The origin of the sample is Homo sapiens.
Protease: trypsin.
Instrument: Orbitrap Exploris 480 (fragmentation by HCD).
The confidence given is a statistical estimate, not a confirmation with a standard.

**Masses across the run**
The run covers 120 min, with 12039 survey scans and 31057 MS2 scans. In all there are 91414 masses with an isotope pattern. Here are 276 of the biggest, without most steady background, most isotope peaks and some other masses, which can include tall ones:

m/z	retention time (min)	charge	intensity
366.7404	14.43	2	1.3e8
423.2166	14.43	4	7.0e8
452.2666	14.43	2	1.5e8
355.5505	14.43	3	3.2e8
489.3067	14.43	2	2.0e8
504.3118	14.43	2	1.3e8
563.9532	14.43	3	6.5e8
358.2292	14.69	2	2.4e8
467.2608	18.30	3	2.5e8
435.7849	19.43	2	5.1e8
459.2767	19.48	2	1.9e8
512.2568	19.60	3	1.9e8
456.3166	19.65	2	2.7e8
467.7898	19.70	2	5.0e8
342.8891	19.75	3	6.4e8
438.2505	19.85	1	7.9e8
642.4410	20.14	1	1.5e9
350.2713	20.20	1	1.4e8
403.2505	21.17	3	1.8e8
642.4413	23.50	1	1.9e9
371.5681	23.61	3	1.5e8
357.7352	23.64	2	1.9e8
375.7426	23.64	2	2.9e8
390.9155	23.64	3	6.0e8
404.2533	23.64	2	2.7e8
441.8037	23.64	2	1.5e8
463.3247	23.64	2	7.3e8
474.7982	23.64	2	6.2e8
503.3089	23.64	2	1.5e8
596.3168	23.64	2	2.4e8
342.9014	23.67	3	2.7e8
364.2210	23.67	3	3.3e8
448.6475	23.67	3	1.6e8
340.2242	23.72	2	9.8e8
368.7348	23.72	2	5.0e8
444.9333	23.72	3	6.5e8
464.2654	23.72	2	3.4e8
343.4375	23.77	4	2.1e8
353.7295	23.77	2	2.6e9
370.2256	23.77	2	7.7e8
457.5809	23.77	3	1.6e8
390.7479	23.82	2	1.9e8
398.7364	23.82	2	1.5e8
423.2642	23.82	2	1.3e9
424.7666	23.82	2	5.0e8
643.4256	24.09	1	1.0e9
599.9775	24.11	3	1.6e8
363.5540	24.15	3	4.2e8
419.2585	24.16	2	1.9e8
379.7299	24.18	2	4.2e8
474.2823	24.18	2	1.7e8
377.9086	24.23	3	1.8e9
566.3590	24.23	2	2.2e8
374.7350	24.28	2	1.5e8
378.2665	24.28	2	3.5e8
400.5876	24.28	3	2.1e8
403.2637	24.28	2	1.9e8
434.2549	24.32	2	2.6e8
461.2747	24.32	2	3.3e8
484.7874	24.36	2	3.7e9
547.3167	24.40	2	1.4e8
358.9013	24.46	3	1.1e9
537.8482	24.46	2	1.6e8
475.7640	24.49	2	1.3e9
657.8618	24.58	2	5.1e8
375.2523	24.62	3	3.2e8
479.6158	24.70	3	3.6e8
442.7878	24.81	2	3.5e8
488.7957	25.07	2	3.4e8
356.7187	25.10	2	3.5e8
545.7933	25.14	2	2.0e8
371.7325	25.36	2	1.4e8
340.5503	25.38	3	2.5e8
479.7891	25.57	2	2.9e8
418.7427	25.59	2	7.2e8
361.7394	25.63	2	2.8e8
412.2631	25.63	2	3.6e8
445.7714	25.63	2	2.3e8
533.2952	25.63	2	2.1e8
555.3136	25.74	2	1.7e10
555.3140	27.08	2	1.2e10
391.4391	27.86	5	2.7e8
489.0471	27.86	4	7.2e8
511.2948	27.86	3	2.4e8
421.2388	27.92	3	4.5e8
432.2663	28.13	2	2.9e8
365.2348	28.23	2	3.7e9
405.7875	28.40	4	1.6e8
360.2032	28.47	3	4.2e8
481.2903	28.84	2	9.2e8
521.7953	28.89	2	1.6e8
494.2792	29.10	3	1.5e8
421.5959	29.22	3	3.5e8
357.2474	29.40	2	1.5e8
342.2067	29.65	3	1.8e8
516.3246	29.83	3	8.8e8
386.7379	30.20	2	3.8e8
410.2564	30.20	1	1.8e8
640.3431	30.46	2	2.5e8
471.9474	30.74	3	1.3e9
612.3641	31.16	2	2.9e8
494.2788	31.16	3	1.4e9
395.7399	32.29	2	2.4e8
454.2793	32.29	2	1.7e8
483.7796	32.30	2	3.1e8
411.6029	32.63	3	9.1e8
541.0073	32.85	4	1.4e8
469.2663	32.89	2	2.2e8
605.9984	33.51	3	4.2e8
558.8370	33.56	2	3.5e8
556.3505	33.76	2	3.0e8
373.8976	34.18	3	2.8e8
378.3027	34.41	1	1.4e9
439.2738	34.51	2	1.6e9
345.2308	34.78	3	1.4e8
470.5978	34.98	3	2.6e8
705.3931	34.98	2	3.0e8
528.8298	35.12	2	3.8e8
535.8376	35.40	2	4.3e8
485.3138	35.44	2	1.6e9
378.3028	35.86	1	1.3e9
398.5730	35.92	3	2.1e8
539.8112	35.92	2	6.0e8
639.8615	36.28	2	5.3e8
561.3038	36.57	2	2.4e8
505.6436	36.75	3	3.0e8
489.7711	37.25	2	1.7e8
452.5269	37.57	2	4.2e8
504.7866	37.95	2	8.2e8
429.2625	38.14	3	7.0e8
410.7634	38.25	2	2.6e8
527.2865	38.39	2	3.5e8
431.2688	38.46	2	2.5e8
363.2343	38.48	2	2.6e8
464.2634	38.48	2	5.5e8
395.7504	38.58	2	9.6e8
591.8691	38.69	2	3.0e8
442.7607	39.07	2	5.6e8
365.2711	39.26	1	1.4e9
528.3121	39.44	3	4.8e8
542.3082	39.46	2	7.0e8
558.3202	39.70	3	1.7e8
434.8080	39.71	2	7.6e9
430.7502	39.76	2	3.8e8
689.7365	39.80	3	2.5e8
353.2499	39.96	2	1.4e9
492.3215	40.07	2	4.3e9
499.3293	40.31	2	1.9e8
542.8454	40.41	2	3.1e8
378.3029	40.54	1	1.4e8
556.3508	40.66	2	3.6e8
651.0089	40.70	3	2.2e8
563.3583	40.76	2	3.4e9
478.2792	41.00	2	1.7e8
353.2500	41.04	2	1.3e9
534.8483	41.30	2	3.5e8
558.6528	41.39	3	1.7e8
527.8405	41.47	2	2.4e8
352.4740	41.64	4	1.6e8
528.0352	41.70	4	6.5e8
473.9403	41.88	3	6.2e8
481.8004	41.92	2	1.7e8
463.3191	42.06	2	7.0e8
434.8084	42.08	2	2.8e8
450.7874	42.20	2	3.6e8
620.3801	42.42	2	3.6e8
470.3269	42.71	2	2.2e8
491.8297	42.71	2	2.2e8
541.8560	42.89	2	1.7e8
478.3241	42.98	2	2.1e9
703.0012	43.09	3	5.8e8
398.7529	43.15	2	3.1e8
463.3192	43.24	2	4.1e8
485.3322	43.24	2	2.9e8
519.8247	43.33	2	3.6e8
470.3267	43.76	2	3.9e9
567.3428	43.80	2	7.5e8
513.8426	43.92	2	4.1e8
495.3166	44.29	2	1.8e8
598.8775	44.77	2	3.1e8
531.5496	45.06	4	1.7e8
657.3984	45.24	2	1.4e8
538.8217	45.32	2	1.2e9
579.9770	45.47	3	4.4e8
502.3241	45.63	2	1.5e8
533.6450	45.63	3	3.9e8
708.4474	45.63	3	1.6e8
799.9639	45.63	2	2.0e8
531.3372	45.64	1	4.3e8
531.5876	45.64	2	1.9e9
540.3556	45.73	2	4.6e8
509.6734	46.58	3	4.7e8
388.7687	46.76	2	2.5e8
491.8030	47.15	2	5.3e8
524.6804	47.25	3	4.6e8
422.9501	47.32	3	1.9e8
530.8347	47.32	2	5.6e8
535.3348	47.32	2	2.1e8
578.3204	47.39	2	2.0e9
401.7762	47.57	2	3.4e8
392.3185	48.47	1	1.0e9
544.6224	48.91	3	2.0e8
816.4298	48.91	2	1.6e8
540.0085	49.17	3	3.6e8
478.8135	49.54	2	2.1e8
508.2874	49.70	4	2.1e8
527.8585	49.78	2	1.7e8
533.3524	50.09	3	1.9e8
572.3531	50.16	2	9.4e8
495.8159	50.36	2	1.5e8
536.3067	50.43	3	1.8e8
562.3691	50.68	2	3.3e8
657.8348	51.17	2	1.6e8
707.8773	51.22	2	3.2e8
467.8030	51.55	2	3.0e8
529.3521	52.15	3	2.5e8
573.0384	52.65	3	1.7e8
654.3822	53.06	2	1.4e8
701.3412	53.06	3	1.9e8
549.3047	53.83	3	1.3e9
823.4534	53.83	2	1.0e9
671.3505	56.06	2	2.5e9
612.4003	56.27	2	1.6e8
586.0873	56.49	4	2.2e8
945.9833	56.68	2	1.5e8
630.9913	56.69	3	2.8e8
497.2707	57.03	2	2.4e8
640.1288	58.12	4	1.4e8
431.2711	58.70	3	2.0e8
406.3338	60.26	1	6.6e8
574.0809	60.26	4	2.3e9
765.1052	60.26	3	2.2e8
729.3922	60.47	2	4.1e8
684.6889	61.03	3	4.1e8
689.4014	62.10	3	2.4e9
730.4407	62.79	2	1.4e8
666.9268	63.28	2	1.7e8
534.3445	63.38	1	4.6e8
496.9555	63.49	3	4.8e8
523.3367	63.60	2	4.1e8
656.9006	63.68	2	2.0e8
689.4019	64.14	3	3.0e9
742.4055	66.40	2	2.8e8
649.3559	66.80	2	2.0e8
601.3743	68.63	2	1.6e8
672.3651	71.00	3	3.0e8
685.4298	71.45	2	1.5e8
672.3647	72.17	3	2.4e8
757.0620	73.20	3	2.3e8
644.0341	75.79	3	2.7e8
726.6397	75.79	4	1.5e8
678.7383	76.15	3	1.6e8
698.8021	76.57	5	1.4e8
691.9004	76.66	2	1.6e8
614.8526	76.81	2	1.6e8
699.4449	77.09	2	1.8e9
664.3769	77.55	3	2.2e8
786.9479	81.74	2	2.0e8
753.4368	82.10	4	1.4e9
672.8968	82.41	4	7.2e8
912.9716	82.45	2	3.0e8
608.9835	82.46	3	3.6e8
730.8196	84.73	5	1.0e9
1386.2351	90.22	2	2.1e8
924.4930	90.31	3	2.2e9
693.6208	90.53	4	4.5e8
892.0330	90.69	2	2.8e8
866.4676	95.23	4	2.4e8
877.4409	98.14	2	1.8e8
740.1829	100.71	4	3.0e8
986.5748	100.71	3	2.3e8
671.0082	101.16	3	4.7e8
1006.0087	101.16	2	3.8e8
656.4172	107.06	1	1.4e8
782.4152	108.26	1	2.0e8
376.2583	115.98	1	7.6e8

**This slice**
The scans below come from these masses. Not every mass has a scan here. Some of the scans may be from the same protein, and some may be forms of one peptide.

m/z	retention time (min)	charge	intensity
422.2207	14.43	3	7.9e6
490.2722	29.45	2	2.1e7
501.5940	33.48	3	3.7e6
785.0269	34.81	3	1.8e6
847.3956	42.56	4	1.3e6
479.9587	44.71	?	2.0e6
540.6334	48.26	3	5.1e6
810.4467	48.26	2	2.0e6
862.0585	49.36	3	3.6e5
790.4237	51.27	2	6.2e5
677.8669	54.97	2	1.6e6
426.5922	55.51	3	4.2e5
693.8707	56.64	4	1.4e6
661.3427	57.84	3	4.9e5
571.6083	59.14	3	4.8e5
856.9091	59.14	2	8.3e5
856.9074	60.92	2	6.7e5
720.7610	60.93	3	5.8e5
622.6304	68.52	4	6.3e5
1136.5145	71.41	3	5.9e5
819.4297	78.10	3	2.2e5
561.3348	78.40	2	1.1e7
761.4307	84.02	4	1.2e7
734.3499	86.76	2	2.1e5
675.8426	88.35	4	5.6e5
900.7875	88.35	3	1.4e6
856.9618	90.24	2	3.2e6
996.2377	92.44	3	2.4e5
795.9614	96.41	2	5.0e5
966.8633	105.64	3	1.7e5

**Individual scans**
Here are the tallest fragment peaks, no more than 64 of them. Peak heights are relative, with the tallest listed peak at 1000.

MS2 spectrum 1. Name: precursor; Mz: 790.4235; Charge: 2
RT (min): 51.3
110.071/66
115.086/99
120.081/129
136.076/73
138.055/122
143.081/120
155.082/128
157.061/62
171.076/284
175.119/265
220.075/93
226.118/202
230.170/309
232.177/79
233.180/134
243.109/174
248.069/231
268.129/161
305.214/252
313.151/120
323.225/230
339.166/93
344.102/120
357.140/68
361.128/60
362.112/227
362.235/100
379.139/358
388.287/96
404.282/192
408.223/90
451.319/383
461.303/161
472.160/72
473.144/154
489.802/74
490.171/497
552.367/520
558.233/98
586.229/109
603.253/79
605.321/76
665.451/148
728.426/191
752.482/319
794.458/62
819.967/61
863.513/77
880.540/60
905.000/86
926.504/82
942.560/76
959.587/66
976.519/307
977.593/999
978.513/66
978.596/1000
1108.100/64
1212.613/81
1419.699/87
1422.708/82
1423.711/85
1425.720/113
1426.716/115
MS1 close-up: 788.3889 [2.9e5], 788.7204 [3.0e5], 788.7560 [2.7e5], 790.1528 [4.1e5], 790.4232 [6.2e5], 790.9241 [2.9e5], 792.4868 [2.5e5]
Ranking:
1. C(cam)SNQLPQSITK(tmtpro) [0.99]
Protein: Fibrillin-1 (FBN1, P35555)
Peak annotations:
y1: 451.319
y2: 552.367
y3: 665.451
y4: 752.482
y5: 880.540
y6: 977.593
b2: 248.069
b3: 362.112
b4: 490.171
b5: 603.253
y5-17: 863.513
y6-18: 959.587
b3-18: 344.102
b4-18: 472.160
b4-17: 473.144
b5-17: 586.229
a2: 220.075
int(PQS): 313.151
tag ion: 305.214
y6 iso1: 978.596

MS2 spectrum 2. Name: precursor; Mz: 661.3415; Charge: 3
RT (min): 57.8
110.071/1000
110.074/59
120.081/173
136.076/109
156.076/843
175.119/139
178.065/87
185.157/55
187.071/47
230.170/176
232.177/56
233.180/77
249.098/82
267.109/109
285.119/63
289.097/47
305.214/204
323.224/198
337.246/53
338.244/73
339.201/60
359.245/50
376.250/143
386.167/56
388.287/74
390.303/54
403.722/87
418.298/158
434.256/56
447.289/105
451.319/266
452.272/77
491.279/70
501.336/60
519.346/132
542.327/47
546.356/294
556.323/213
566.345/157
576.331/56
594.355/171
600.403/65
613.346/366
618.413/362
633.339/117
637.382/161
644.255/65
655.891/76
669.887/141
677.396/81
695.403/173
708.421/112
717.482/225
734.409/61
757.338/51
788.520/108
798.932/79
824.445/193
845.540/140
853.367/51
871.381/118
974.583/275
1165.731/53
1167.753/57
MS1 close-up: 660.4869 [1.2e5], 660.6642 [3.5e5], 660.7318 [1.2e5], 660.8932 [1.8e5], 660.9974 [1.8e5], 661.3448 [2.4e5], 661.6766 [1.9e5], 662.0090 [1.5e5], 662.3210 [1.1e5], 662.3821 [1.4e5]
Ranking:
1. (tmtpro)-ITVVAGEHNIEETEH [0.99]
Protein: Coagulation factor IX (F9, P00740)
Peak annotations:
y1: 156.076
y2: 285.119
y3: 386.167
y5: 644.255
y6: 757.338
y7: 871.381
b1: 418.298
b2: 519.346
b3: 618.413
b4: 717.482
b5: 788.520
b6: 845.540
b7: 974.583
b8^2: 556.323
b9^2: 613.346
b10^2: 669.887
b11^2: 734.409
b12^2: 798.932
y2-18: 267.109
y7-18: 853.367
b2-18: 501.336
b3-18: 600.403
a1: 390.303
int(GE): 187.071
H immonium: 110.071
tag ion: 305.214

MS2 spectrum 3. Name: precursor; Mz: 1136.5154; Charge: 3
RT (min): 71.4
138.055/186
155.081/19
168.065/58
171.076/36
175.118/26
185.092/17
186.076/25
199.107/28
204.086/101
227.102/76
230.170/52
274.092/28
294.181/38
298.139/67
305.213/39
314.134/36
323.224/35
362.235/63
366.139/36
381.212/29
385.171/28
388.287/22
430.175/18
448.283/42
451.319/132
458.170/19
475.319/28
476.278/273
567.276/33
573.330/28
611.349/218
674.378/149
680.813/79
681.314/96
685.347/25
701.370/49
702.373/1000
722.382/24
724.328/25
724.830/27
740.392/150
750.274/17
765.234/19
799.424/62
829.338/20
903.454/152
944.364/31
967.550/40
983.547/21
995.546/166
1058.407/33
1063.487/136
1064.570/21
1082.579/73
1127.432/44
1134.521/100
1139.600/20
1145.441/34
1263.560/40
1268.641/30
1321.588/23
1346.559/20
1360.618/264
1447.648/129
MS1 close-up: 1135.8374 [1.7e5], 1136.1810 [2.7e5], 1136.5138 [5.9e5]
Ranking:
1. (tmtpro)-GNPEPPVSGEM(ox)DDNSLSPEAC(cam)YEC(cam)K(tmtpro) isolated at M+1 [0.98]
Protein: Fibrillin-1 (FBN1, P35555)
Peak annotations:
y1: 451.319
y2: 611.349
y3: 740.392
y4: 903.454
y5: 1063.487
y6: 1134.521
y7: 1263.560
y8: 1360.618
y8^2: 680.813
y9: 1447.648
y9^2: 724.328
b1: 362.235
b2: 476.278
b3: 573.330
b4: 702.373
b5: 799.424
b7: 995.546
b8: 1082.579
b9: 1139.600
b10: 1268.641
y3-18: 722.382
b4-17: 685.347
b8-18: 1064.570
a2: 448.283
a4: 674.378
a7: 967.550
int(SP): 185.092
int(PE-28): 199.107
int(PE): 227.102
int(PPV): 294.181
int(PEA): 298.139
int(SPE): 314.134
int(PPVS): 381.212
int(SPEA): 385.171
int(PEAC(cam)): 458.170
int(PPVSGE): 567.276
int(PEAC(cam)YE): 750.274
tag ion: 305.213
y8^2 iso1: 681.314
y9^2 iso1: 724.830

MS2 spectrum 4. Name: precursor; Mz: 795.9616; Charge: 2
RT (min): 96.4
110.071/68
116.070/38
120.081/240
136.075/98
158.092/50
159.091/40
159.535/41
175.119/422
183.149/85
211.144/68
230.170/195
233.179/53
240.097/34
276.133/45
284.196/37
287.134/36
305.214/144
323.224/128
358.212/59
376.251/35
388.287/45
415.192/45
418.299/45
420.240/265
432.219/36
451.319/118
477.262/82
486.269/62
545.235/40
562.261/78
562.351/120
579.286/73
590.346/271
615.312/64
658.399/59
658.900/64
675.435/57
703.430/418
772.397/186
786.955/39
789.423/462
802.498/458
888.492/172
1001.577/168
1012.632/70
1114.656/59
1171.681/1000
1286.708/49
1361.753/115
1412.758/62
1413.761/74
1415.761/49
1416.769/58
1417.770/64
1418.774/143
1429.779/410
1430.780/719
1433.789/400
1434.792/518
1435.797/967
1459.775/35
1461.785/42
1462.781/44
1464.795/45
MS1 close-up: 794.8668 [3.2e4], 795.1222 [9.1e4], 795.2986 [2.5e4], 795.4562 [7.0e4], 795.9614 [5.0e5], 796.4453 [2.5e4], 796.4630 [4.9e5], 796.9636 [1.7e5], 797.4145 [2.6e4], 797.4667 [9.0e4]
Ranking:
1. (tmtpro)-DGLIVPIFQER [0.99]
Protein: Tissue alpha-L-fucosidase (FUCA1, P04066)
Peak annotations:
y1: 175.119
y3: 432.219
y4: 579.286
y6: 789.423
y7: 888.492
y8: 1001.577
y9: 1114.656
y10: 1171.681
b1: 420.240
b2: 477.262
b3: 590.346
b4: 703.430
b5: 802.498
b7: 1012.632
y1-17: 158.092
y2-17: 287.134
y3-17: 415.192
y4-17: 562.261
y6-17: 772.397
a3: 562.351
a4: 675.435
precursor-18^2: 786.955
int(PI-28): 183.149
int(PI): 211.144
int(FQ): 276.133
int(GLI): 284.196
int(PIF): 358.212
int(PIFQ): 486.269
int(PIFQE): 615.312
F immonium: 120.081
tag ion: 305.214

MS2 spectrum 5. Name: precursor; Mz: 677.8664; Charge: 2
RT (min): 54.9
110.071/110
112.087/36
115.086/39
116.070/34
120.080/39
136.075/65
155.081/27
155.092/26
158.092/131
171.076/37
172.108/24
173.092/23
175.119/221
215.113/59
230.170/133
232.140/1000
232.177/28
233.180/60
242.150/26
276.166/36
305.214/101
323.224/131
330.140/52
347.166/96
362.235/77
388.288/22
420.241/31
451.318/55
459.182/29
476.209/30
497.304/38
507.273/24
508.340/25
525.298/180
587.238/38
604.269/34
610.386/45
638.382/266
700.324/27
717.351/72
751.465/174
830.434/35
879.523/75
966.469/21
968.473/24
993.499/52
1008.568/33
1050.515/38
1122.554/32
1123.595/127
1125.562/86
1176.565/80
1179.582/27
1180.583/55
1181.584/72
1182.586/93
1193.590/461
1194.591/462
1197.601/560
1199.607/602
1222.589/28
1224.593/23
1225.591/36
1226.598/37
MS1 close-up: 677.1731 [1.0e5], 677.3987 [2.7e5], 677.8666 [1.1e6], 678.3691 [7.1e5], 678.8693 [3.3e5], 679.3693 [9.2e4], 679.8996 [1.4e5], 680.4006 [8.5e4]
Ranking:
1. (tmtpro)-GYILQEDGR [0.99]
Protein: Fibrillin-1 (FBN1, P35555)
Peak annotations:
y1: 175.119
y2: 232.140
y3: 347.166
y4: 476.209
y5: 604.269
y6: 717.351
y7: 830.434
y8: 993.499
b1: 362.235
b2: 525.298
b3: 638.382
b4: 751.465
b5: 879.523
b6: 1008.568
b7: 1123.595
y1-17: 158.092
y2-17: 215.113
y3-17: 330.140
y4-17: 459.182
y5-17: 587.238
y6-17: 700.324
a2: 497.304
a3: 610.386
int(LQ): 242.150
R-17 immonium: 112.087
Y immonium: 136.075
tag ion: 305.214

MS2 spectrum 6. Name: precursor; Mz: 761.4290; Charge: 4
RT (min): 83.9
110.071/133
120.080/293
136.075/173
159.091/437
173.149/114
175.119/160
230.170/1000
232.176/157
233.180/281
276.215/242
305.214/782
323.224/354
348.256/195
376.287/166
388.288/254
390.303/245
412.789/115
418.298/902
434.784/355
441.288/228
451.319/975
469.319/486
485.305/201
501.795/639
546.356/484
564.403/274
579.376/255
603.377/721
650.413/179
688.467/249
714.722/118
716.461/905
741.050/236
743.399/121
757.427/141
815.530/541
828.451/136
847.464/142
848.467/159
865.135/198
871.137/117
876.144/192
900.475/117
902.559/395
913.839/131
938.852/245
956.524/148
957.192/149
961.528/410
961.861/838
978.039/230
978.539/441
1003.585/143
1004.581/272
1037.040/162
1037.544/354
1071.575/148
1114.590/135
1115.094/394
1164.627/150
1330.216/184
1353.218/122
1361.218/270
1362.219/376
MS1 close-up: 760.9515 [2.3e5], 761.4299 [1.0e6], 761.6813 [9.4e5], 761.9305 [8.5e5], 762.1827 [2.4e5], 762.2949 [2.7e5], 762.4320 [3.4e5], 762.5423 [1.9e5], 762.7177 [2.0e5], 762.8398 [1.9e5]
Ranking: no confident match

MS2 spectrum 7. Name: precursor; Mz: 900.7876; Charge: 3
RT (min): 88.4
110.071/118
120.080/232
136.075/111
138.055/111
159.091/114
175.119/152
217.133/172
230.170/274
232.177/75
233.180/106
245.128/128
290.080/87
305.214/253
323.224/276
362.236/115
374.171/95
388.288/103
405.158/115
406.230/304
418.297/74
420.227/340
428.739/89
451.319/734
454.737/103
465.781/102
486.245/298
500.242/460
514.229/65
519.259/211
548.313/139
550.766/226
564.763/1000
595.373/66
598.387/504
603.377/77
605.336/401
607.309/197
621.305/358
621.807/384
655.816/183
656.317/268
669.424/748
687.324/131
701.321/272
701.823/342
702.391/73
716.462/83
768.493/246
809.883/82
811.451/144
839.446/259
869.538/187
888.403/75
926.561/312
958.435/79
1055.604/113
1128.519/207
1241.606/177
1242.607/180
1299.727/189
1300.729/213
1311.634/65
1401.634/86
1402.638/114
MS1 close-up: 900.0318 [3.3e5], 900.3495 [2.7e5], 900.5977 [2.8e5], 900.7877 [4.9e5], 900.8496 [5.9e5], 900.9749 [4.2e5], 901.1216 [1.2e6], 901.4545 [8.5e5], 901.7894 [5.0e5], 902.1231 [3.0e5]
Ranking:
1. (tmtpro)-GWGPHC(cam)EIC(cam)PFQ(deam)GTVAFK(tmtpro) [0.99]
Protein: Fibrillin-1 (FBN1, P35555)
Peak annotations:
y1: 451.319
y2: 598.387
y3: 669.424
y4: 768.493
y5: 869.538
y6: 926.561
y7: 1055.604
y9: 1299.727
b1: 362.236
b2: 548.313
b3: 605.336
b4: 702.391
b5: 839.446
b5^2: 420.227
b6^2: 500.242
b7: 1128.519
b7^2: 564.763
b8: 1241.606
b8^2: 621.305
b9: 1401.634
b9^2: 701.321
a5: 811.451
int(PF-28): 217.133
int(PF): 245.128
int(C(cam)E): 290.080
int(PFQ(deam)): 374.171
int(C(cam)PF): 405.158
H immonium: 110.071
F immonium: 120.080
W immonium: 159.091
tag ion: 305.214
b8^2 iso1: 621.807
b9^2 iso1: 701.823
b8 iso1: 1242.607
y9 iso1: 1300.729
b9 iso1: 1402.638

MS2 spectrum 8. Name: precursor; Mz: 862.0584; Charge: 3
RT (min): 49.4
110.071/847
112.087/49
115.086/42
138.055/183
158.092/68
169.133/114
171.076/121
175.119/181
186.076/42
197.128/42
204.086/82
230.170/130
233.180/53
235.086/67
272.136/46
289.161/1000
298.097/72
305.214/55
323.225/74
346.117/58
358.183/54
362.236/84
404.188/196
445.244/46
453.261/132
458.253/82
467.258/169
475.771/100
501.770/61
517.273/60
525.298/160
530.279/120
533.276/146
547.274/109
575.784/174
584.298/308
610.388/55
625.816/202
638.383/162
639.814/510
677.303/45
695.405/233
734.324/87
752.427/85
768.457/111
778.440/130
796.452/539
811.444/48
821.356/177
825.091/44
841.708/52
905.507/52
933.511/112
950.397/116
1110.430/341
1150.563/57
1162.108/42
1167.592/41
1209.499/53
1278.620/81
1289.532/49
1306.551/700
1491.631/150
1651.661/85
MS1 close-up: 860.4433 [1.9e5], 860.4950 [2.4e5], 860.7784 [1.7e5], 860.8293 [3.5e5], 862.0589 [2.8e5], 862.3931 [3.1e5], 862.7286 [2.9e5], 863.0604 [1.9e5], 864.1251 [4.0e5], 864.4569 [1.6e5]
Ranking:
1. (tmtpro)-GYIGTHC(cam)GQPVC(cam)ESGC(cam)LN(deam)GGR [0.99]
Protein: Fibrillin-1 (FBN1, P35555)
Peak annotations:
y1: 175.119
y3: 289.161
y4: 404.188
y5: 517.273
y6: 677.303
y7: 734.324
y8: 821.356
y9: 950.397
y10: 1110.430
y11: 1209.499
y12: 1306.551
y14: 1491.631
y15: 1651.661
b1: 362.236
b2: 525.298
b3: 638.383
b4: 695.405
b5: 796.452
b6: 933.511
b6^2: 467.258
b7^2: 547.274
b8: 1150.563
b8^2: 575.784
b9: 1278.620
b9^2: 639.814
y1-17: 158.092
y3-17: 272.136
y12-17: 1289.532
b5-18: 778.440
b6-18^2: 458.253
a3: 610.388
a5: 768.457
int(PV-28): 169.133
int(PV): 197.128
int(HC(cam)): 298.097
int(C(cam)GQ): 346.117
H immonium: 110.071
R-17 immonium: 112.087
tag ion: 305.214

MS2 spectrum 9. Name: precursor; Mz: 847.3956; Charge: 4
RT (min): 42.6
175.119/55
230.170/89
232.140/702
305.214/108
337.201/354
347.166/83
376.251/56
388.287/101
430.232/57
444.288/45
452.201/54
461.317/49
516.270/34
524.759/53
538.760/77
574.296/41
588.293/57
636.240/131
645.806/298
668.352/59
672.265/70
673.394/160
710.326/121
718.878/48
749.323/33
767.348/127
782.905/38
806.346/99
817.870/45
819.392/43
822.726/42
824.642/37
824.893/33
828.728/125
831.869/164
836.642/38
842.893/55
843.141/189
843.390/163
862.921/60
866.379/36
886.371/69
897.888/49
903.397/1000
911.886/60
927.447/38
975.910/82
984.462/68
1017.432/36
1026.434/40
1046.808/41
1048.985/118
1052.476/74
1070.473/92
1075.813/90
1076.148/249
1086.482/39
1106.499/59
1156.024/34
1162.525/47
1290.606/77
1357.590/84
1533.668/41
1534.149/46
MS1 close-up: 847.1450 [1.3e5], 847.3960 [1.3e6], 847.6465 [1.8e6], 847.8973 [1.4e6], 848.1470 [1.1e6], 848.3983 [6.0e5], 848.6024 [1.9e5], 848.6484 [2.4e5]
Ranking:
1. (tmtpro)-RPDGEGC(cam)VDENEC(cam)QTK(tmtpro)PGIC(cam)EN(deam)GR [0.99]
Protein: Fibrillin-1 (FBN1, P35555)
Peak annotations:
y1: 175.119
y2: 232.140
y3: 347.166
y5: 636.240
y6: 749.323
y7: 806.346
y8: 903.397
y8^2: 452.201
y9^2: 668.352
y10^2: 718.878
y11^2: 782.905
y12^2: 862.921
y13^2: 927.447
y14^2: 984.462
y15^2: 1048.985
y16^2: 1106.499
y17^2: 1156.024
y21^2: 1357.590
b1: 461.317
b3: 673.394
b3^2: 337.201
b5^2: 430.232
b7^2: 538.760
b8^2: 588.293
b9: 1290.606
b9^2: 645.806
b10^2: 710.326
b11^2: 767.348
b12^2: 831.869
b13^2: 911.886
b14^2: 975.910
b15^2: 1026.434
b16^3: 828.728
b22^3: 1052.476
y8-17: 886.371
b15-18^2: 1017.432
precursor-18^4: 842.893
precursor-17^4: 843.141
int(PGIC(cam)EN(deam)): 672.265
tag ion: 305.214
precursor-17^4 iso1: 843.390

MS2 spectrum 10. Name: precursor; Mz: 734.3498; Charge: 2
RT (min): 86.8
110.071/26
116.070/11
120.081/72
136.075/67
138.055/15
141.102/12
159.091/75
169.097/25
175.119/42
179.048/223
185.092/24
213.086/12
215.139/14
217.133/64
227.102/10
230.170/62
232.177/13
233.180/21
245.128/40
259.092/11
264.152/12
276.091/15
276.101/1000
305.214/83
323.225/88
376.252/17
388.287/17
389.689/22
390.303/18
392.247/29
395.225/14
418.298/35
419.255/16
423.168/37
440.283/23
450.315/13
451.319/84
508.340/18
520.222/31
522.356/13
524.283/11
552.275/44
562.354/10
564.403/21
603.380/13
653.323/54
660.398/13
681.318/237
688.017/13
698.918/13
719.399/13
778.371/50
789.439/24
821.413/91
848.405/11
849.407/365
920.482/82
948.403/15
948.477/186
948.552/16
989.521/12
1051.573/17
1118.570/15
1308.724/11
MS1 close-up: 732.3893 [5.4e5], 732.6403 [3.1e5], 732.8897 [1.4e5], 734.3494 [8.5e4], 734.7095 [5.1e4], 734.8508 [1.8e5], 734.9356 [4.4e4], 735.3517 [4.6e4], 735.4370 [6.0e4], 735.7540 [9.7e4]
Ranking:
1. (tmtpro)-SC(cam)EPAVPFPC(cam) [0.99]
Protein: Coagulation factor IX (F9, P00740)
Peak annotations:
y1: 179.048
y2: 276.101
y3: 423.168
y4: 520.222
b1: 392.247
b2: 552.275
b3: 681.318
b4: 778.371
b5: 849.407
b6: 948.477
a2: 524.283
a3: 653.323
a5: 821.413
a6: 920.482
int(PA-28): 141.102
int(PA): 169.097
int(PF-28): 217.133
int(EP): 227.102
int(PF): 245.128
F immonium: 120.081
tag ion: 305.214

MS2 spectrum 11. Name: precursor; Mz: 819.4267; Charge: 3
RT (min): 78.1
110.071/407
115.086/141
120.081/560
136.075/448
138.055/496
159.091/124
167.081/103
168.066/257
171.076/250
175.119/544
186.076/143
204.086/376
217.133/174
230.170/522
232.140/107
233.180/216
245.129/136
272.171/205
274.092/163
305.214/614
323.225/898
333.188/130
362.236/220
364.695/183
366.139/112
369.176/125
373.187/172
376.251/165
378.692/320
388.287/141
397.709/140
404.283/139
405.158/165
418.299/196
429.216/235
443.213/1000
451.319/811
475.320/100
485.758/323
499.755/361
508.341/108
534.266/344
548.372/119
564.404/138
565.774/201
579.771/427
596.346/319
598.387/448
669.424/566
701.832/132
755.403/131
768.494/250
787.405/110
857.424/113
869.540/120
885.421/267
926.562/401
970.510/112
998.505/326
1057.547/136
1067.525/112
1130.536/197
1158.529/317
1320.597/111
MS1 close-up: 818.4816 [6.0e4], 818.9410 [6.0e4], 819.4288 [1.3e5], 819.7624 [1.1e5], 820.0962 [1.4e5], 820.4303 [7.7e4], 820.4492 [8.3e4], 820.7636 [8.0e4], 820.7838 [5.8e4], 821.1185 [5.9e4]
Compared with scan 7, the neutral mass is about 244.08 Da lighter. Shared peaks include that scan's b1, y1, y2, y3, y4, y5 and y6.
Ranking:
1. (tmtpro)-GPHC(cam)EIC(cam)PFQGTVAFK(tmtpro) [0.99]
Protein: Fibrillin-1 (FBN1, P35555)
Peak annotations:
y1: 451.319
y2: 598.387
y3: 669.424
y4: 768.494
y5: 869.540
y6: 926.562
b1: 362.236
b3: 596.346
b4^2: 378.692
b5: 885.421
b5^2: 443.213
b6: 998.505
b6^2: 499.755
b7: 1158.529
b7^2: 579.771
b9^2: 701.832
a5: 857.424
a6: 970.510
a7: 1130.536
int(PF-28): 217.133
int(PF): 245.129
int(PFQ): 373.187
int(C(cam)PF): 405.158
H immonium: 110.071
F immonium: 120.081
tag ion: 305.214

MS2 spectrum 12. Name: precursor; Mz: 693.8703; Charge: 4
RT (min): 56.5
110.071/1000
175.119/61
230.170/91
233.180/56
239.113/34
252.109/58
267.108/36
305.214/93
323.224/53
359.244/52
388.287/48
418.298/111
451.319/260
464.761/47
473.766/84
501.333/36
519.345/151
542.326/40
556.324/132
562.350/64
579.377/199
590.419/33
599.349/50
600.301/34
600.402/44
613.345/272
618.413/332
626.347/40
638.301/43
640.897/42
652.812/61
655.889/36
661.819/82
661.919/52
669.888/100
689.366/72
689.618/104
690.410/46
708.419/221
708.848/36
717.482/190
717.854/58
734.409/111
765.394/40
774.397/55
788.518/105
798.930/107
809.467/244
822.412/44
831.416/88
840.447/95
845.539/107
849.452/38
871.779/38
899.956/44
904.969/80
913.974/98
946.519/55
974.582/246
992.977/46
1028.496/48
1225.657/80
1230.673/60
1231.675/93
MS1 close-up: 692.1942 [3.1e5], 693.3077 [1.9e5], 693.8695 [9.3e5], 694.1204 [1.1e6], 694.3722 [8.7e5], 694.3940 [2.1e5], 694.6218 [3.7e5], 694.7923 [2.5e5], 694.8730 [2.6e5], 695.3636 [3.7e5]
Compared with scan 2, the neutral mass is about 790.45 Da heavier. Shared peaks include that scan's b5, b6, b7, b8^2, b9^2, b10^2, b11^2 and b12^2. Moved by the same mass: that scan's y1 to 946.519 (y5 here).
Ranking:
1. (tmtpro)-ITVVAGEHNIEETEHTEQK(tmtpro) [0.99]
Protein: Coagulation factor IX (F9, P00740)
Peak annotations:
y1: 451.319
y2: 579.377
y3: 708.419
y4: 809.467
y5: 946.519
y5^2: 473.766
y9^2: 717.854
y10^2: 774.397
y11^2: 831.416
y12^3: 600.301
y14^2: 992.977
y15^2: 1028.496
b1: 418.298
b2: 519.345
b3: 618.413
b4: 717.482
b5: 788.518
b6: 845.539
b7: 974.582
b8^2: 556.324
b9^2: 613.345
b10^2: 669.888
b11^2: 734.409
b12^2: 798.930
b13^2: 849.452
b14^2: 913.974
y2-17: 562.350
y3-18: 690.410
y5-18^2: 464.761
y9-18^2: 708.848
y10-18^2: 765.394
y11-18^2: 822.412
b2-18: 501.333
b3-18: 600.402
b13-18^2: 840.447
b14-18^2: 904.969
a3: 590.419
precursor-18^4: 689.366
precursor-17^4: 689.618
int(HT): 239.113
int(HN): 252.109
int(EH): 267.108
H immonium: 110.071
tag ion: 305.214

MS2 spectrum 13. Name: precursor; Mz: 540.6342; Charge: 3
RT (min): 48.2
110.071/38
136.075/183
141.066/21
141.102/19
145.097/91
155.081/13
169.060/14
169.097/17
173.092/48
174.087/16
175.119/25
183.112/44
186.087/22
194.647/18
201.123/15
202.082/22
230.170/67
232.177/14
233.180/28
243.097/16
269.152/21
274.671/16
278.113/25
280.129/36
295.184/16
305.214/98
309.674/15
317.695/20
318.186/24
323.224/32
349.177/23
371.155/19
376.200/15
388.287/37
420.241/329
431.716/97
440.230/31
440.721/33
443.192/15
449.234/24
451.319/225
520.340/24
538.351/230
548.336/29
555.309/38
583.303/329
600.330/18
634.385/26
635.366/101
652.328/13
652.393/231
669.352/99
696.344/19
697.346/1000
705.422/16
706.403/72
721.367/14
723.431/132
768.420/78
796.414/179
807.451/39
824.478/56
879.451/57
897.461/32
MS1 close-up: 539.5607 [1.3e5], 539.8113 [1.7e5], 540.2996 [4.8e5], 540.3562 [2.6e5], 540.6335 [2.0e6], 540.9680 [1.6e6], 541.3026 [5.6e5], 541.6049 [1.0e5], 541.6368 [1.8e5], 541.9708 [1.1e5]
Ranking:
1. (tmtpro)-DYNVTANSK(tmtpro) [0.99]
Protein: L-lactate dehydrogenase A chain (LDHA, P00338)
Peak annotations:
y1: 451.319
y2: 538.351
y3: 652.393
y4: 723.431
y5: 824.478
b1: 420.241
b2: 583.303
b3: 697.346
b4: 796.414
b5: 897.461
y2-18: 520.340
y3-18: 634.385
y3-17: 635.366
y3-18^2: 317.695
y3-17^2: 318.186
y4-18: 705.422
y4-17: 706.403
y5-17: 807.451
b5-18: 879.451
a2: 555.309
a3: 669.352
a4: 768.420
int(TA-28): 145.097
int(TA-18): 155.081
int(TA): 173.092
int(NS-28): 174.087
int(VT-18): 183.112
int(AN): 186.087
int(VT): 201.123
int(NS): 202.082
int(YN): 278.113
Y immonium: 136.075
tag ion: 305.214

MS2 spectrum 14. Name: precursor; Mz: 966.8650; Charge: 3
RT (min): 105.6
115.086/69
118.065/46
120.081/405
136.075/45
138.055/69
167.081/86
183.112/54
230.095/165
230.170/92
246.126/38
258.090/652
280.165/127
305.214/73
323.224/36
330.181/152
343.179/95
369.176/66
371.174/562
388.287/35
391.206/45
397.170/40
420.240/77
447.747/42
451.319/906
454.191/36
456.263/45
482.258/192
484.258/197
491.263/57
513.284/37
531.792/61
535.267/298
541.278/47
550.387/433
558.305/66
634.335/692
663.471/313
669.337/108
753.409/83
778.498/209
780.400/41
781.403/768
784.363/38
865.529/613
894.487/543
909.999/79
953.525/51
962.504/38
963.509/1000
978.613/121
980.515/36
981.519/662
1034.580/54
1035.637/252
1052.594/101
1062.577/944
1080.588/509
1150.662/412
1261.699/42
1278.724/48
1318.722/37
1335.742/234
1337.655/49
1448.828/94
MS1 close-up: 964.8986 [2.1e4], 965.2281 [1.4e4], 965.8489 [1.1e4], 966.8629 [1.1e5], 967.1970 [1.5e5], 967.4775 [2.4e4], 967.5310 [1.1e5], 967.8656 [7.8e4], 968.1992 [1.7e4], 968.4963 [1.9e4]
Ranking:
1. (tmtpro)-DDVFLSVPC(cam)ILGQN(deam)GISDLVK(tmtpro) [0.99]
Protein: L-lactate dehydrogenase A chain (LDHA, P00338)
Peak annotations:
y1: 451.319
y2: 550.387
y3: 663.471
y4: 778.498
y5: 865.529
y6: 978.613
y7: 1035.637
y8: 1150.662
y9: 1278.724
y10: 1335.742
y11: 1448.828
y14^2: 909.999
b1: 420.240
b2: 535.267
b3: 634.335
b4: 781.403
b5: 894.487
b6: 981.519
b7: 1080.588
y9-17: 1261.699
y10-17: 1318.722
b6-18: 963.509
b7-18: 1062.577
a4: 753.409
a6: 953.525
a7: 1052.594
int(PC(cam)-28): 230.095
int(PC(cam)): 258.090
int(PC(cam)I): 371.174
int(PC(cam)IL): 484.258
int(PC(cam)ILG): 541.278
int(PC(cam)ILGQ): 669.337
F immonium: 120.081
tag ion: 305.214

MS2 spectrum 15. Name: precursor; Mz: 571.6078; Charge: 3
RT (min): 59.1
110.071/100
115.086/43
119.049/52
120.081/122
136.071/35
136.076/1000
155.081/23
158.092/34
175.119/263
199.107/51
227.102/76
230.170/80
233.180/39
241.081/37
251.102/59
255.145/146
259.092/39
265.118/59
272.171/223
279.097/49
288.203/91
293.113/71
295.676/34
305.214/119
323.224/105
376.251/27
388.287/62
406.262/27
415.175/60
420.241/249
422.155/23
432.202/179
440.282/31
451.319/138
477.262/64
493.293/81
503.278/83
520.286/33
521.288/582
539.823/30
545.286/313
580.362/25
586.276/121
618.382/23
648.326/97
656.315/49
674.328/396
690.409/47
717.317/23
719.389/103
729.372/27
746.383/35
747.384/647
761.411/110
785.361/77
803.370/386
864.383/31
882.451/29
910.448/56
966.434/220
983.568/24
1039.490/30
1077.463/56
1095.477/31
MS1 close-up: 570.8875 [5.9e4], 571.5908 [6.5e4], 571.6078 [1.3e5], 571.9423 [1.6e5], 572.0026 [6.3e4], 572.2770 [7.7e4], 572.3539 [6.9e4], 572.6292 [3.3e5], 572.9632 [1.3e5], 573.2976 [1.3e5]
Ranking:
1. (tmtpro)-N(deam)TPEYEELC(cam)PR [0.99]
Protein: Fibrillin-1 (FBN1, P35555)
Peak annotations:
y1: 175.119
y2: 272.171
y3: 432.202
y4: 545.286
y5: 674.328
y6: 803.370
y7: 966.434
y8: 1095.477
b1: 420.241
b2: 521.288
b4: 747.384
b5: 910.448
b6: 1039.490
y1-17: 158.092
y2-17: 255.145
y3-17: 415.175
y5-18: 656.315
y6-18: 785.361
y8-18: 1077.463
b2-18: 503.278
b4-18: 729.372
a2: 493.293
a4: 719.389
a5: 882.451
int(TP): 199.107
int(PE): 227.102
int(EE-18): 241.081
int(EE): 259.092
int(EY-28): 265.118
int(EY): 293.113
int(EYE): 422.155
Y immonium: 136.076
tag ion: 305.214

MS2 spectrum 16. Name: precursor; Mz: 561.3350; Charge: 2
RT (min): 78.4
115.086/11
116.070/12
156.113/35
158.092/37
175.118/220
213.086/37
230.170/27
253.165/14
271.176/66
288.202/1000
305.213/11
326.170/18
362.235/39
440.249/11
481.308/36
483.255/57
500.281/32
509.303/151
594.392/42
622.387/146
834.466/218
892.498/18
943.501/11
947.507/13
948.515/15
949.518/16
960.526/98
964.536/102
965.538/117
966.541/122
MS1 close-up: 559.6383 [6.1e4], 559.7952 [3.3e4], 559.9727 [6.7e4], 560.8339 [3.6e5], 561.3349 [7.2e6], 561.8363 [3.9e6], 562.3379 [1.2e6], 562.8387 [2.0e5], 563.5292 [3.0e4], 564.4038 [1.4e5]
Ranking:
1. (tmtpro)-GFIPN(deam)IR [0.99]
Protein: Fibrillin-1 (FBN1, P35555) (or a close relative)
Peak annotations:
y1: 175.118
y2: 288.202
y4: 500.281
b1: 362.235
b2: 509.303
b3: 622.387
b5: 834.466
y1-17: 158.092
y2-17: 271.176
y4-17: 483.255
a2: 481.308
a3: 594.392
int(PN(deam)): 213.086
int(IPN(deam)): 326.170
tag ion: 305.213

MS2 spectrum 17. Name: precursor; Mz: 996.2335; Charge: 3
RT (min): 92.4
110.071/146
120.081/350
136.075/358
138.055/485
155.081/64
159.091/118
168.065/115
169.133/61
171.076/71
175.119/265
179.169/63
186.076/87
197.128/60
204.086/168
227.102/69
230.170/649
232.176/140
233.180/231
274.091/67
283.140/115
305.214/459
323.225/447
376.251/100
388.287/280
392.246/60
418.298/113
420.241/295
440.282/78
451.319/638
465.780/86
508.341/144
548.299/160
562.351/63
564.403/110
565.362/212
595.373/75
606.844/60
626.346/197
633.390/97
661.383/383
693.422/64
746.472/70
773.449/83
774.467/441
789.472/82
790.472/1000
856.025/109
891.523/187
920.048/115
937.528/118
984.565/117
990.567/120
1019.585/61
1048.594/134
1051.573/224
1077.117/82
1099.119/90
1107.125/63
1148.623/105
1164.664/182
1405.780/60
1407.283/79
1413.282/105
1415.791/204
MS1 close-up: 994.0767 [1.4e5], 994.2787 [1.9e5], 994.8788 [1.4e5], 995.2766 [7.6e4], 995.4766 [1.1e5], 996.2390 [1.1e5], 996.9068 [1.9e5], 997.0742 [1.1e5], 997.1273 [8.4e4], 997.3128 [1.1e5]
Ranking:
1. (tmtpro)-DQLIYNLLK(tmtpro)EEQTPQNK(tmtpro) [0.99]
Protein: L-lactate dehydrogenase A chain (LDHA, P00338)
Peak annotations:
y1: 451.319
y2: 565.362
y3: 693.422
y4: 790.472
y5: 891.523
y6: 1019.585
y7: 1148.623
y13^2: 1107.125
b1: 420.241
b2: 548.299
b3: 661.383
b4: 774.467
b5: 937.528
b6: 1051.573
b7: 1164.664
b10^2: 920.048
b11^2: 984.565
b12^2: 1048.594
b13^2: 1099.119
y4-17: 773.449
a1: 392.246
a3: 633.390
a4: 746.472
precursor-17^3: 990.567
int(K(tmtpro)E): 562.351
Y immonium: 136.075
tag ion: 305.214

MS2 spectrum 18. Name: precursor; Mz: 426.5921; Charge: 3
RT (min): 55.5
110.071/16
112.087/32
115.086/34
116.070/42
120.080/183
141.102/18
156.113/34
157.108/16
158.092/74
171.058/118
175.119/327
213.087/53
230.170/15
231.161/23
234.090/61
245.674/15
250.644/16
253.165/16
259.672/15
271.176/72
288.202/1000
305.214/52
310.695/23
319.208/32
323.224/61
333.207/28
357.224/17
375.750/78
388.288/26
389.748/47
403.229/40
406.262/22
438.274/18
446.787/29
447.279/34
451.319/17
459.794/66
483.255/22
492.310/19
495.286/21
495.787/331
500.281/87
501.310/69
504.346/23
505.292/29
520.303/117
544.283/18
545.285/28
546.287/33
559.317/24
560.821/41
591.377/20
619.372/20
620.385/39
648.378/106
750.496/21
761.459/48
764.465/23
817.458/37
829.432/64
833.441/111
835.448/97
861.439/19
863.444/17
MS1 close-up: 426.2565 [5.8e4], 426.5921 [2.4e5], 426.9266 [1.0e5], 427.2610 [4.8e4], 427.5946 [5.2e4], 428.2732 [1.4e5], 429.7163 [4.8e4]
Against scan 16, the neutral mass is about 156.10 Da heavier. Shared peaks include scan 16's y1, y2 and y4.
Ranking:
1. (tmtpro)-RGFIPN(deam)IR [0.99]
Protein: Fibrillin-1 (FBN1, P35555) (or a close relative)
Peak annotations:
y1: 175.119
y2: 288.202
y3: 403.229
y4: 500.281
y4^2: 250.644
y7: 817.458
b1^2: 231.161
b2^2: 259.672
b3^2: 333.207
b4^2: 389.748
b5^2: 438.274
b6^2: 495.787
y1-18: 157.108
y1-17: 158.092
y2-17: 271.176
y4-17: 483.255
b2-17: 501.310
b3-17: 648.378
b4-17: 761.459
int(PN(deam)): 213.087
R-17 immonium: 112.087
F immonium: 120.080
tag ion: 305.214

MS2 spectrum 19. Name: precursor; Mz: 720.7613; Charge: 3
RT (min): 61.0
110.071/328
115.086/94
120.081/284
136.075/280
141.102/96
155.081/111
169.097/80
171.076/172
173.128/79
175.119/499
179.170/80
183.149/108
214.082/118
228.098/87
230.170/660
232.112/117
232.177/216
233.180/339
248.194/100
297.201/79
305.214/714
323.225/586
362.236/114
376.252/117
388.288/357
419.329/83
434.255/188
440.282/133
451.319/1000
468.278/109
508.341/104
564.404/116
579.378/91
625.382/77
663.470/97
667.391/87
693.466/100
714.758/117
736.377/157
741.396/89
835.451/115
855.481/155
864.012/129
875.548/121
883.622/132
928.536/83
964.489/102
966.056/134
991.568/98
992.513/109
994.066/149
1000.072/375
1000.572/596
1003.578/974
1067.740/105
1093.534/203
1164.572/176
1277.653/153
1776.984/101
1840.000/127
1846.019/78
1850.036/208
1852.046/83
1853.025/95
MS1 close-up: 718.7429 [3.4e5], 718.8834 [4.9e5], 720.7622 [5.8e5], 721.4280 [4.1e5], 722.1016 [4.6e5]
Ranking:
1. (tmtpro)-ESQSVEEALK(tmtpro)K(tmtpro) [0.99]
Protein: GMP synthase [glutamine-hydrolyzing] (GMPS, P49915)
Peak annotations:
y1: 451.319
y2: 883.622
y4: 1067.740
y10^2: 864.012
b1: 434.255
b4: 736.377
b5: 835.451
b6: 964.489
b7: 1093.534
b8: 1164.572
b9: 1277.653
b10^2: 855.481
precursor-18^3: 714.758
tag ion: 305.214

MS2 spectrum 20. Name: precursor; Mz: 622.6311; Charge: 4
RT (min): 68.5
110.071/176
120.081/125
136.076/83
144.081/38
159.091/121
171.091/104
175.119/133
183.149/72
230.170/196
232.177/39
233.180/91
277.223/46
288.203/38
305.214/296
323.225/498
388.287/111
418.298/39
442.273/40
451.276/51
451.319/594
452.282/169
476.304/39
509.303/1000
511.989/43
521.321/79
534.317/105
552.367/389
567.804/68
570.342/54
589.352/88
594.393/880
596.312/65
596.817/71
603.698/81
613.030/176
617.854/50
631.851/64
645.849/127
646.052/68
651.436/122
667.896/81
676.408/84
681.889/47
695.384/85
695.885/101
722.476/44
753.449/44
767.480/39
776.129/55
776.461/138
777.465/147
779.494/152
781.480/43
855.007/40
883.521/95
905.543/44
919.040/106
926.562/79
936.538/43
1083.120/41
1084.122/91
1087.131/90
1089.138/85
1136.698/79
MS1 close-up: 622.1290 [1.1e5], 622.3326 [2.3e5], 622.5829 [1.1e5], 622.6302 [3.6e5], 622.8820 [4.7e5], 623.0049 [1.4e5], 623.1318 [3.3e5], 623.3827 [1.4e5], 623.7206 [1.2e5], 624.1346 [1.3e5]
Ranking:
1. (tmtpro)-RGQC(cam)IK(tmtpro)PLFGAVTK(tmtpro) [0.99]
Protein: Fibrillin-1 (FBN1, P35555)
Peak annotations:
y1: 451.319
y2: 552.367
y3: 651.436
y4: 722.476
y5: 779.494
y6: 926.562
y8: 1136.698
b6^2: 676.408
b6^3: 451.276
b8^2: 781.480
b8^3: 521.321
b9^2: 855.007
b9^3: 570.342
b10^2: 883.521
b10^3: 589.352
b11^2: 919.040
b11^3: 613.030
b12^3: 646.052
b6-17^2: 667.896
F immonium: 120.081
tag ion: 305.214

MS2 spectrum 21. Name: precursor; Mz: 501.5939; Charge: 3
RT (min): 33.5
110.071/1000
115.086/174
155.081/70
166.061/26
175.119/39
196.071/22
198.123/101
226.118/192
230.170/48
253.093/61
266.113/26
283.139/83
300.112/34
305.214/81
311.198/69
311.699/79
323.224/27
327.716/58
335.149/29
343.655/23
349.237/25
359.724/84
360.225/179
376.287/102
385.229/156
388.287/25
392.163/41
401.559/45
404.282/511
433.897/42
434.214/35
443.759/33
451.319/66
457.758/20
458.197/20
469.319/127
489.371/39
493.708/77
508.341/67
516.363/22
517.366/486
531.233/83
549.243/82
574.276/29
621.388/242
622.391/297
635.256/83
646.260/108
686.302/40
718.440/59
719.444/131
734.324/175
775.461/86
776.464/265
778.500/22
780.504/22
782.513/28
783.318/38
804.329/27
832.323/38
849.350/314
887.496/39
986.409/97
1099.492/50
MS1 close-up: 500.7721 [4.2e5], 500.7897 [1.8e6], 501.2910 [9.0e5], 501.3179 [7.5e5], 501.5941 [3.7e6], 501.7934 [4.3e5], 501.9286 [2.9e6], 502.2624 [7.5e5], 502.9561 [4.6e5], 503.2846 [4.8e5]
Ranking:
1. (tmtpro)-VIHDVC(cam)RNGE [0.99]
Protein: Fibrillin-1 (FBN1, P35555)
Peak annotations:
y5: 635.256
y6: 734.324
y7: 849.350
y8: 986.409
y8^2: 493.708
y9: 1099.492
b1: 404.282
b2: 517.366
b3^2: 327.716
b4^2: 385.229
y4-17: 458.197
y7-17: 832.323
a1: 376.287
a2: 489.371
int(HD): 253.093
int(DVC(cam)R): 531.233
H immonium: 110.071
tag ion: 305.214

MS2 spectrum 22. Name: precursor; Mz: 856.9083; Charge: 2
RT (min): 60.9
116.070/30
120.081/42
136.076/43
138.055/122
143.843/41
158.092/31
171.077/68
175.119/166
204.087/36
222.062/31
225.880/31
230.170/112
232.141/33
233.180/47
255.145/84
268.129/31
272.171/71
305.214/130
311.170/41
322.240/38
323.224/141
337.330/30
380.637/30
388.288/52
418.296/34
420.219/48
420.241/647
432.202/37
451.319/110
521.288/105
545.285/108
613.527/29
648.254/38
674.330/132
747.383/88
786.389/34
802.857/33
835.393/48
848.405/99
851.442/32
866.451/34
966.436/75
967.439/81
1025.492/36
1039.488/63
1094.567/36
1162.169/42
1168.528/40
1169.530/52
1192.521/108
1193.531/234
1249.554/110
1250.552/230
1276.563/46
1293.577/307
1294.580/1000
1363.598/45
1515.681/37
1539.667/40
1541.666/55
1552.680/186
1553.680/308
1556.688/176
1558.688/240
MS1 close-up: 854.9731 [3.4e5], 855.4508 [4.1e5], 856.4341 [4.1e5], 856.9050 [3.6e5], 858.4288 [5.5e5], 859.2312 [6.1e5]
The same neutral mass as scan 15, at another charge, but 2 min later. The peaks in common include that scan's b4, b6, y1, y2, y3, y4, y5 and y7.
Ranking:
1. (tmtpro)-N(deam)TPEYEELC(cam)PR [0.99]
Protein: Fibrillin-1 (FBN1, P35555)
Peak annotations:
y1: 175.119
y2: 272.171
y3: 432.202
y4: 545.285
y5: 674.330
y7: 966.436
y9: 1192.521
y10: 1293.577
b1: 420.241
b2: 521.288
b4: 747.383
b6: 1039.488
b7: 1168.528
y1-17: 158.092
y2-17: 255.145
int(PEYEE): 648.254
Y immonium: 136.076
tag ion: 305.214
y7 iso1: 967.439
b7 iso1: 1169.530

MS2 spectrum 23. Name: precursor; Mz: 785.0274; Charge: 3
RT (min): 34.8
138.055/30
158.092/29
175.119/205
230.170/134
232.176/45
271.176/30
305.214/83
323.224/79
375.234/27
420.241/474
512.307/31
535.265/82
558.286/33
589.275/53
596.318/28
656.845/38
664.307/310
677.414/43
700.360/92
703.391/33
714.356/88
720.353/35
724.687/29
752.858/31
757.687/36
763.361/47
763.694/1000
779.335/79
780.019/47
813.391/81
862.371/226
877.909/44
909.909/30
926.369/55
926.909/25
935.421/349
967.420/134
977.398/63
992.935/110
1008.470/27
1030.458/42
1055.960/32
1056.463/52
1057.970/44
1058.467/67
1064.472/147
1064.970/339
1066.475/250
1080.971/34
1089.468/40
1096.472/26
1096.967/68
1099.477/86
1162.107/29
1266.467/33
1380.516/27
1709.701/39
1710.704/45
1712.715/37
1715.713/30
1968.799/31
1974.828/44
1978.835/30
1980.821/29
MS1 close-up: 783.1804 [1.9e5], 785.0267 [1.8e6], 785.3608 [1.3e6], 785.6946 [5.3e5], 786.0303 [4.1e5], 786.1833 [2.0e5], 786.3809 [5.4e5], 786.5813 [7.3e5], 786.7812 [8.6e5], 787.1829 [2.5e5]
Ranking:
1. (tmtpro)-DGK(tmtpro)NC(cam)EDM(ox)DEC(cam)SIR [0.99]
Protein: Fibrillin-1 (FBN1, P35555)
Peak annotations:
y1: 175.119
y3: 375.234
y4: 535.265
y5: 664.307
y6: 779.335
y7: 926.369
y13^2: 967.420
b1: 420.241
b4^2: 512.307
b6^2: 656.845
b7^2: 714.356
b10^2: 909.909
b11: 1978.835
y1-17: 158.092
y2-17: 271.176
y7-64: 862.371
y8-64: 977.398
y10-64: 1266.467
y11-64: 1380.516
y13-64^2: 935.421
b13-18^2: 1080.971
precursor-64^3: 763.694
tag ion: 305.214

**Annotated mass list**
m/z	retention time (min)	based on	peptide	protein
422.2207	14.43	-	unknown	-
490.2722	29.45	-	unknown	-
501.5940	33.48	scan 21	(tmtpro)-VIHDVC(cam)RNGE	FBN1
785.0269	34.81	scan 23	(tmtpro)-DGK(tmtpro)NC(cam)EDM(ox)DEC(cam)SIR	FBN1
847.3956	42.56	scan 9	(tmtpro)-RPDGEGC(cam)VDENEC(cam)QTK(tmtpro)PGIC(cam)EN(deam)GR	FBN1
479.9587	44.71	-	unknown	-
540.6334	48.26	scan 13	(tmtpro)-DYNVTANSK(tmtpro)	LDHA
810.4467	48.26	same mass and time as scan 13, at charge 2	(tmtpro)-DYNVTANSK(tmtpro)	LDHA
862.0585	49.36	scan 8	(tmtpro)-GYIGTHC(cam)GQPVC(cam)ESGC(cam)LN(deam)GGR	FBN1
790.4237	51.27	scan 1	C(cam)SNQLPQSITK(tmtpro)	FBN1
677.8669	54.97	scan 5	(tmtpro)-GYILQEDGR	FBN1
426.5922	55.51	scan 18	(tmtpro)-RGFIPN(deam)IR	FBN1 (or a close relative)
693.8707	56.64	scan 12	(tmtpro)-ITVVAGEHNIEETEHTEQK(tmtpro)	F9
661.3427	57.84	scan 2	(tmtpro)-ITVVAGEHNIEETEH	F9
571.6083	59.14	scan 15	(tmtpro)-N(deam)TPEYEELC(cam)PR	FBN1
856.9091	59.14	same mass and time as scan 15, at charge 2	(tmtpro)-N(deam)TPEYEELC(cam)PR	FBN1
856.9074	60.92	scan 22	(tmtpro)-N(deam)TPEYEELC(cam)PR	FBN1
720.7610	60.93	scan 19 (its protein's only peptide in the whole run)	(tmtpro)-ESQSVEEALK(tmtpro)K(tmtpro)	GMPS (rests on one peptide)
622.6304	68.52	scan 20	(tmtpro)-RGQC(cam)IK(tmtpro)PLFGAVTK(tmtpro)	FBN1
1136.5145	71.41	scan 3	(tmtpro)-GNPEPPVSGEM(ox)DDNSLSPEAC(cam)YEC(cam)K(tmtpro) isolated at M+1	FBN1
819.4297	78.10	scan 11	(tmtpro)-GPHC(cam)EIC(cam)PFQGTVAFK(tmtpro)	FBN1
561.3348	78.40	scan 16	(tmtpro)-GFIPN(deam)IR	FBN1 (or a close relative)
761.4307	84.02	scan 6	unknown	-
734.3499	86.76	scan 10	(tmtpro)-SC(cam)EPAVPFPC(cam)	F9
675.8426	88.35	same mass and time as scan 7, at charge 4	(tmtpro)-GWGPHC(cam)EIC(cam)PFQ(deam)GTVAFK(tmtpro)	FBN1
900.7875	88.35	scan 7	(tmtpro)-GWGPHC(cam)EIC(cam)PFQ(deam)GTVAFK(tmtpro)	FBN1
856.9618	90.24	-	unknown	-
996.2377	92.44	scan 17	(tmtpro)-DQLIYNLLK(tmtpro)EEQTPQNK(tmtpro)	LDHA
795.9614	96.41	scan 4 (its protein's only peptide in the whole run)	(tmtpro)-DGLIVPIFQER	FUCA1 (rests on one peptide)
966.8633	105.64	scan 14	(tmtpro)-DDVFLSVPC(cam)ILGQN(deam)GISDLVK(tmtpro)	LDHA

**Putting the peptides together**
- Scans 1, 3, 5, 7, 8, 9, 11, 15, 16, 18, 20, 21, 22 and 23: 13 peptides of Fibrillin-1 (FBN1, P35555). These scans cover residues 139-159, 233-240, 345-355, 566-579, 667-680, 1000-1010, 2283-2306, 2370-2387, 2408-2417, 2473-2481 and 2695-2719 of its 2871 residues. 2 of the peptides could also come from a close relative.
- Scans 2, 10 and 12: 3 peptides of Coagulation factor IX (F9, P00740). These scans cover residues 169-178 and 275-293 of its 461 residues.
- Scans 13, 14 and 17: 3 peptides of L-lactate dehydrogenase A chain (LDHA, P00338). These scans cover residues 6-22, 82-90 and 285-305 of its 332 residues.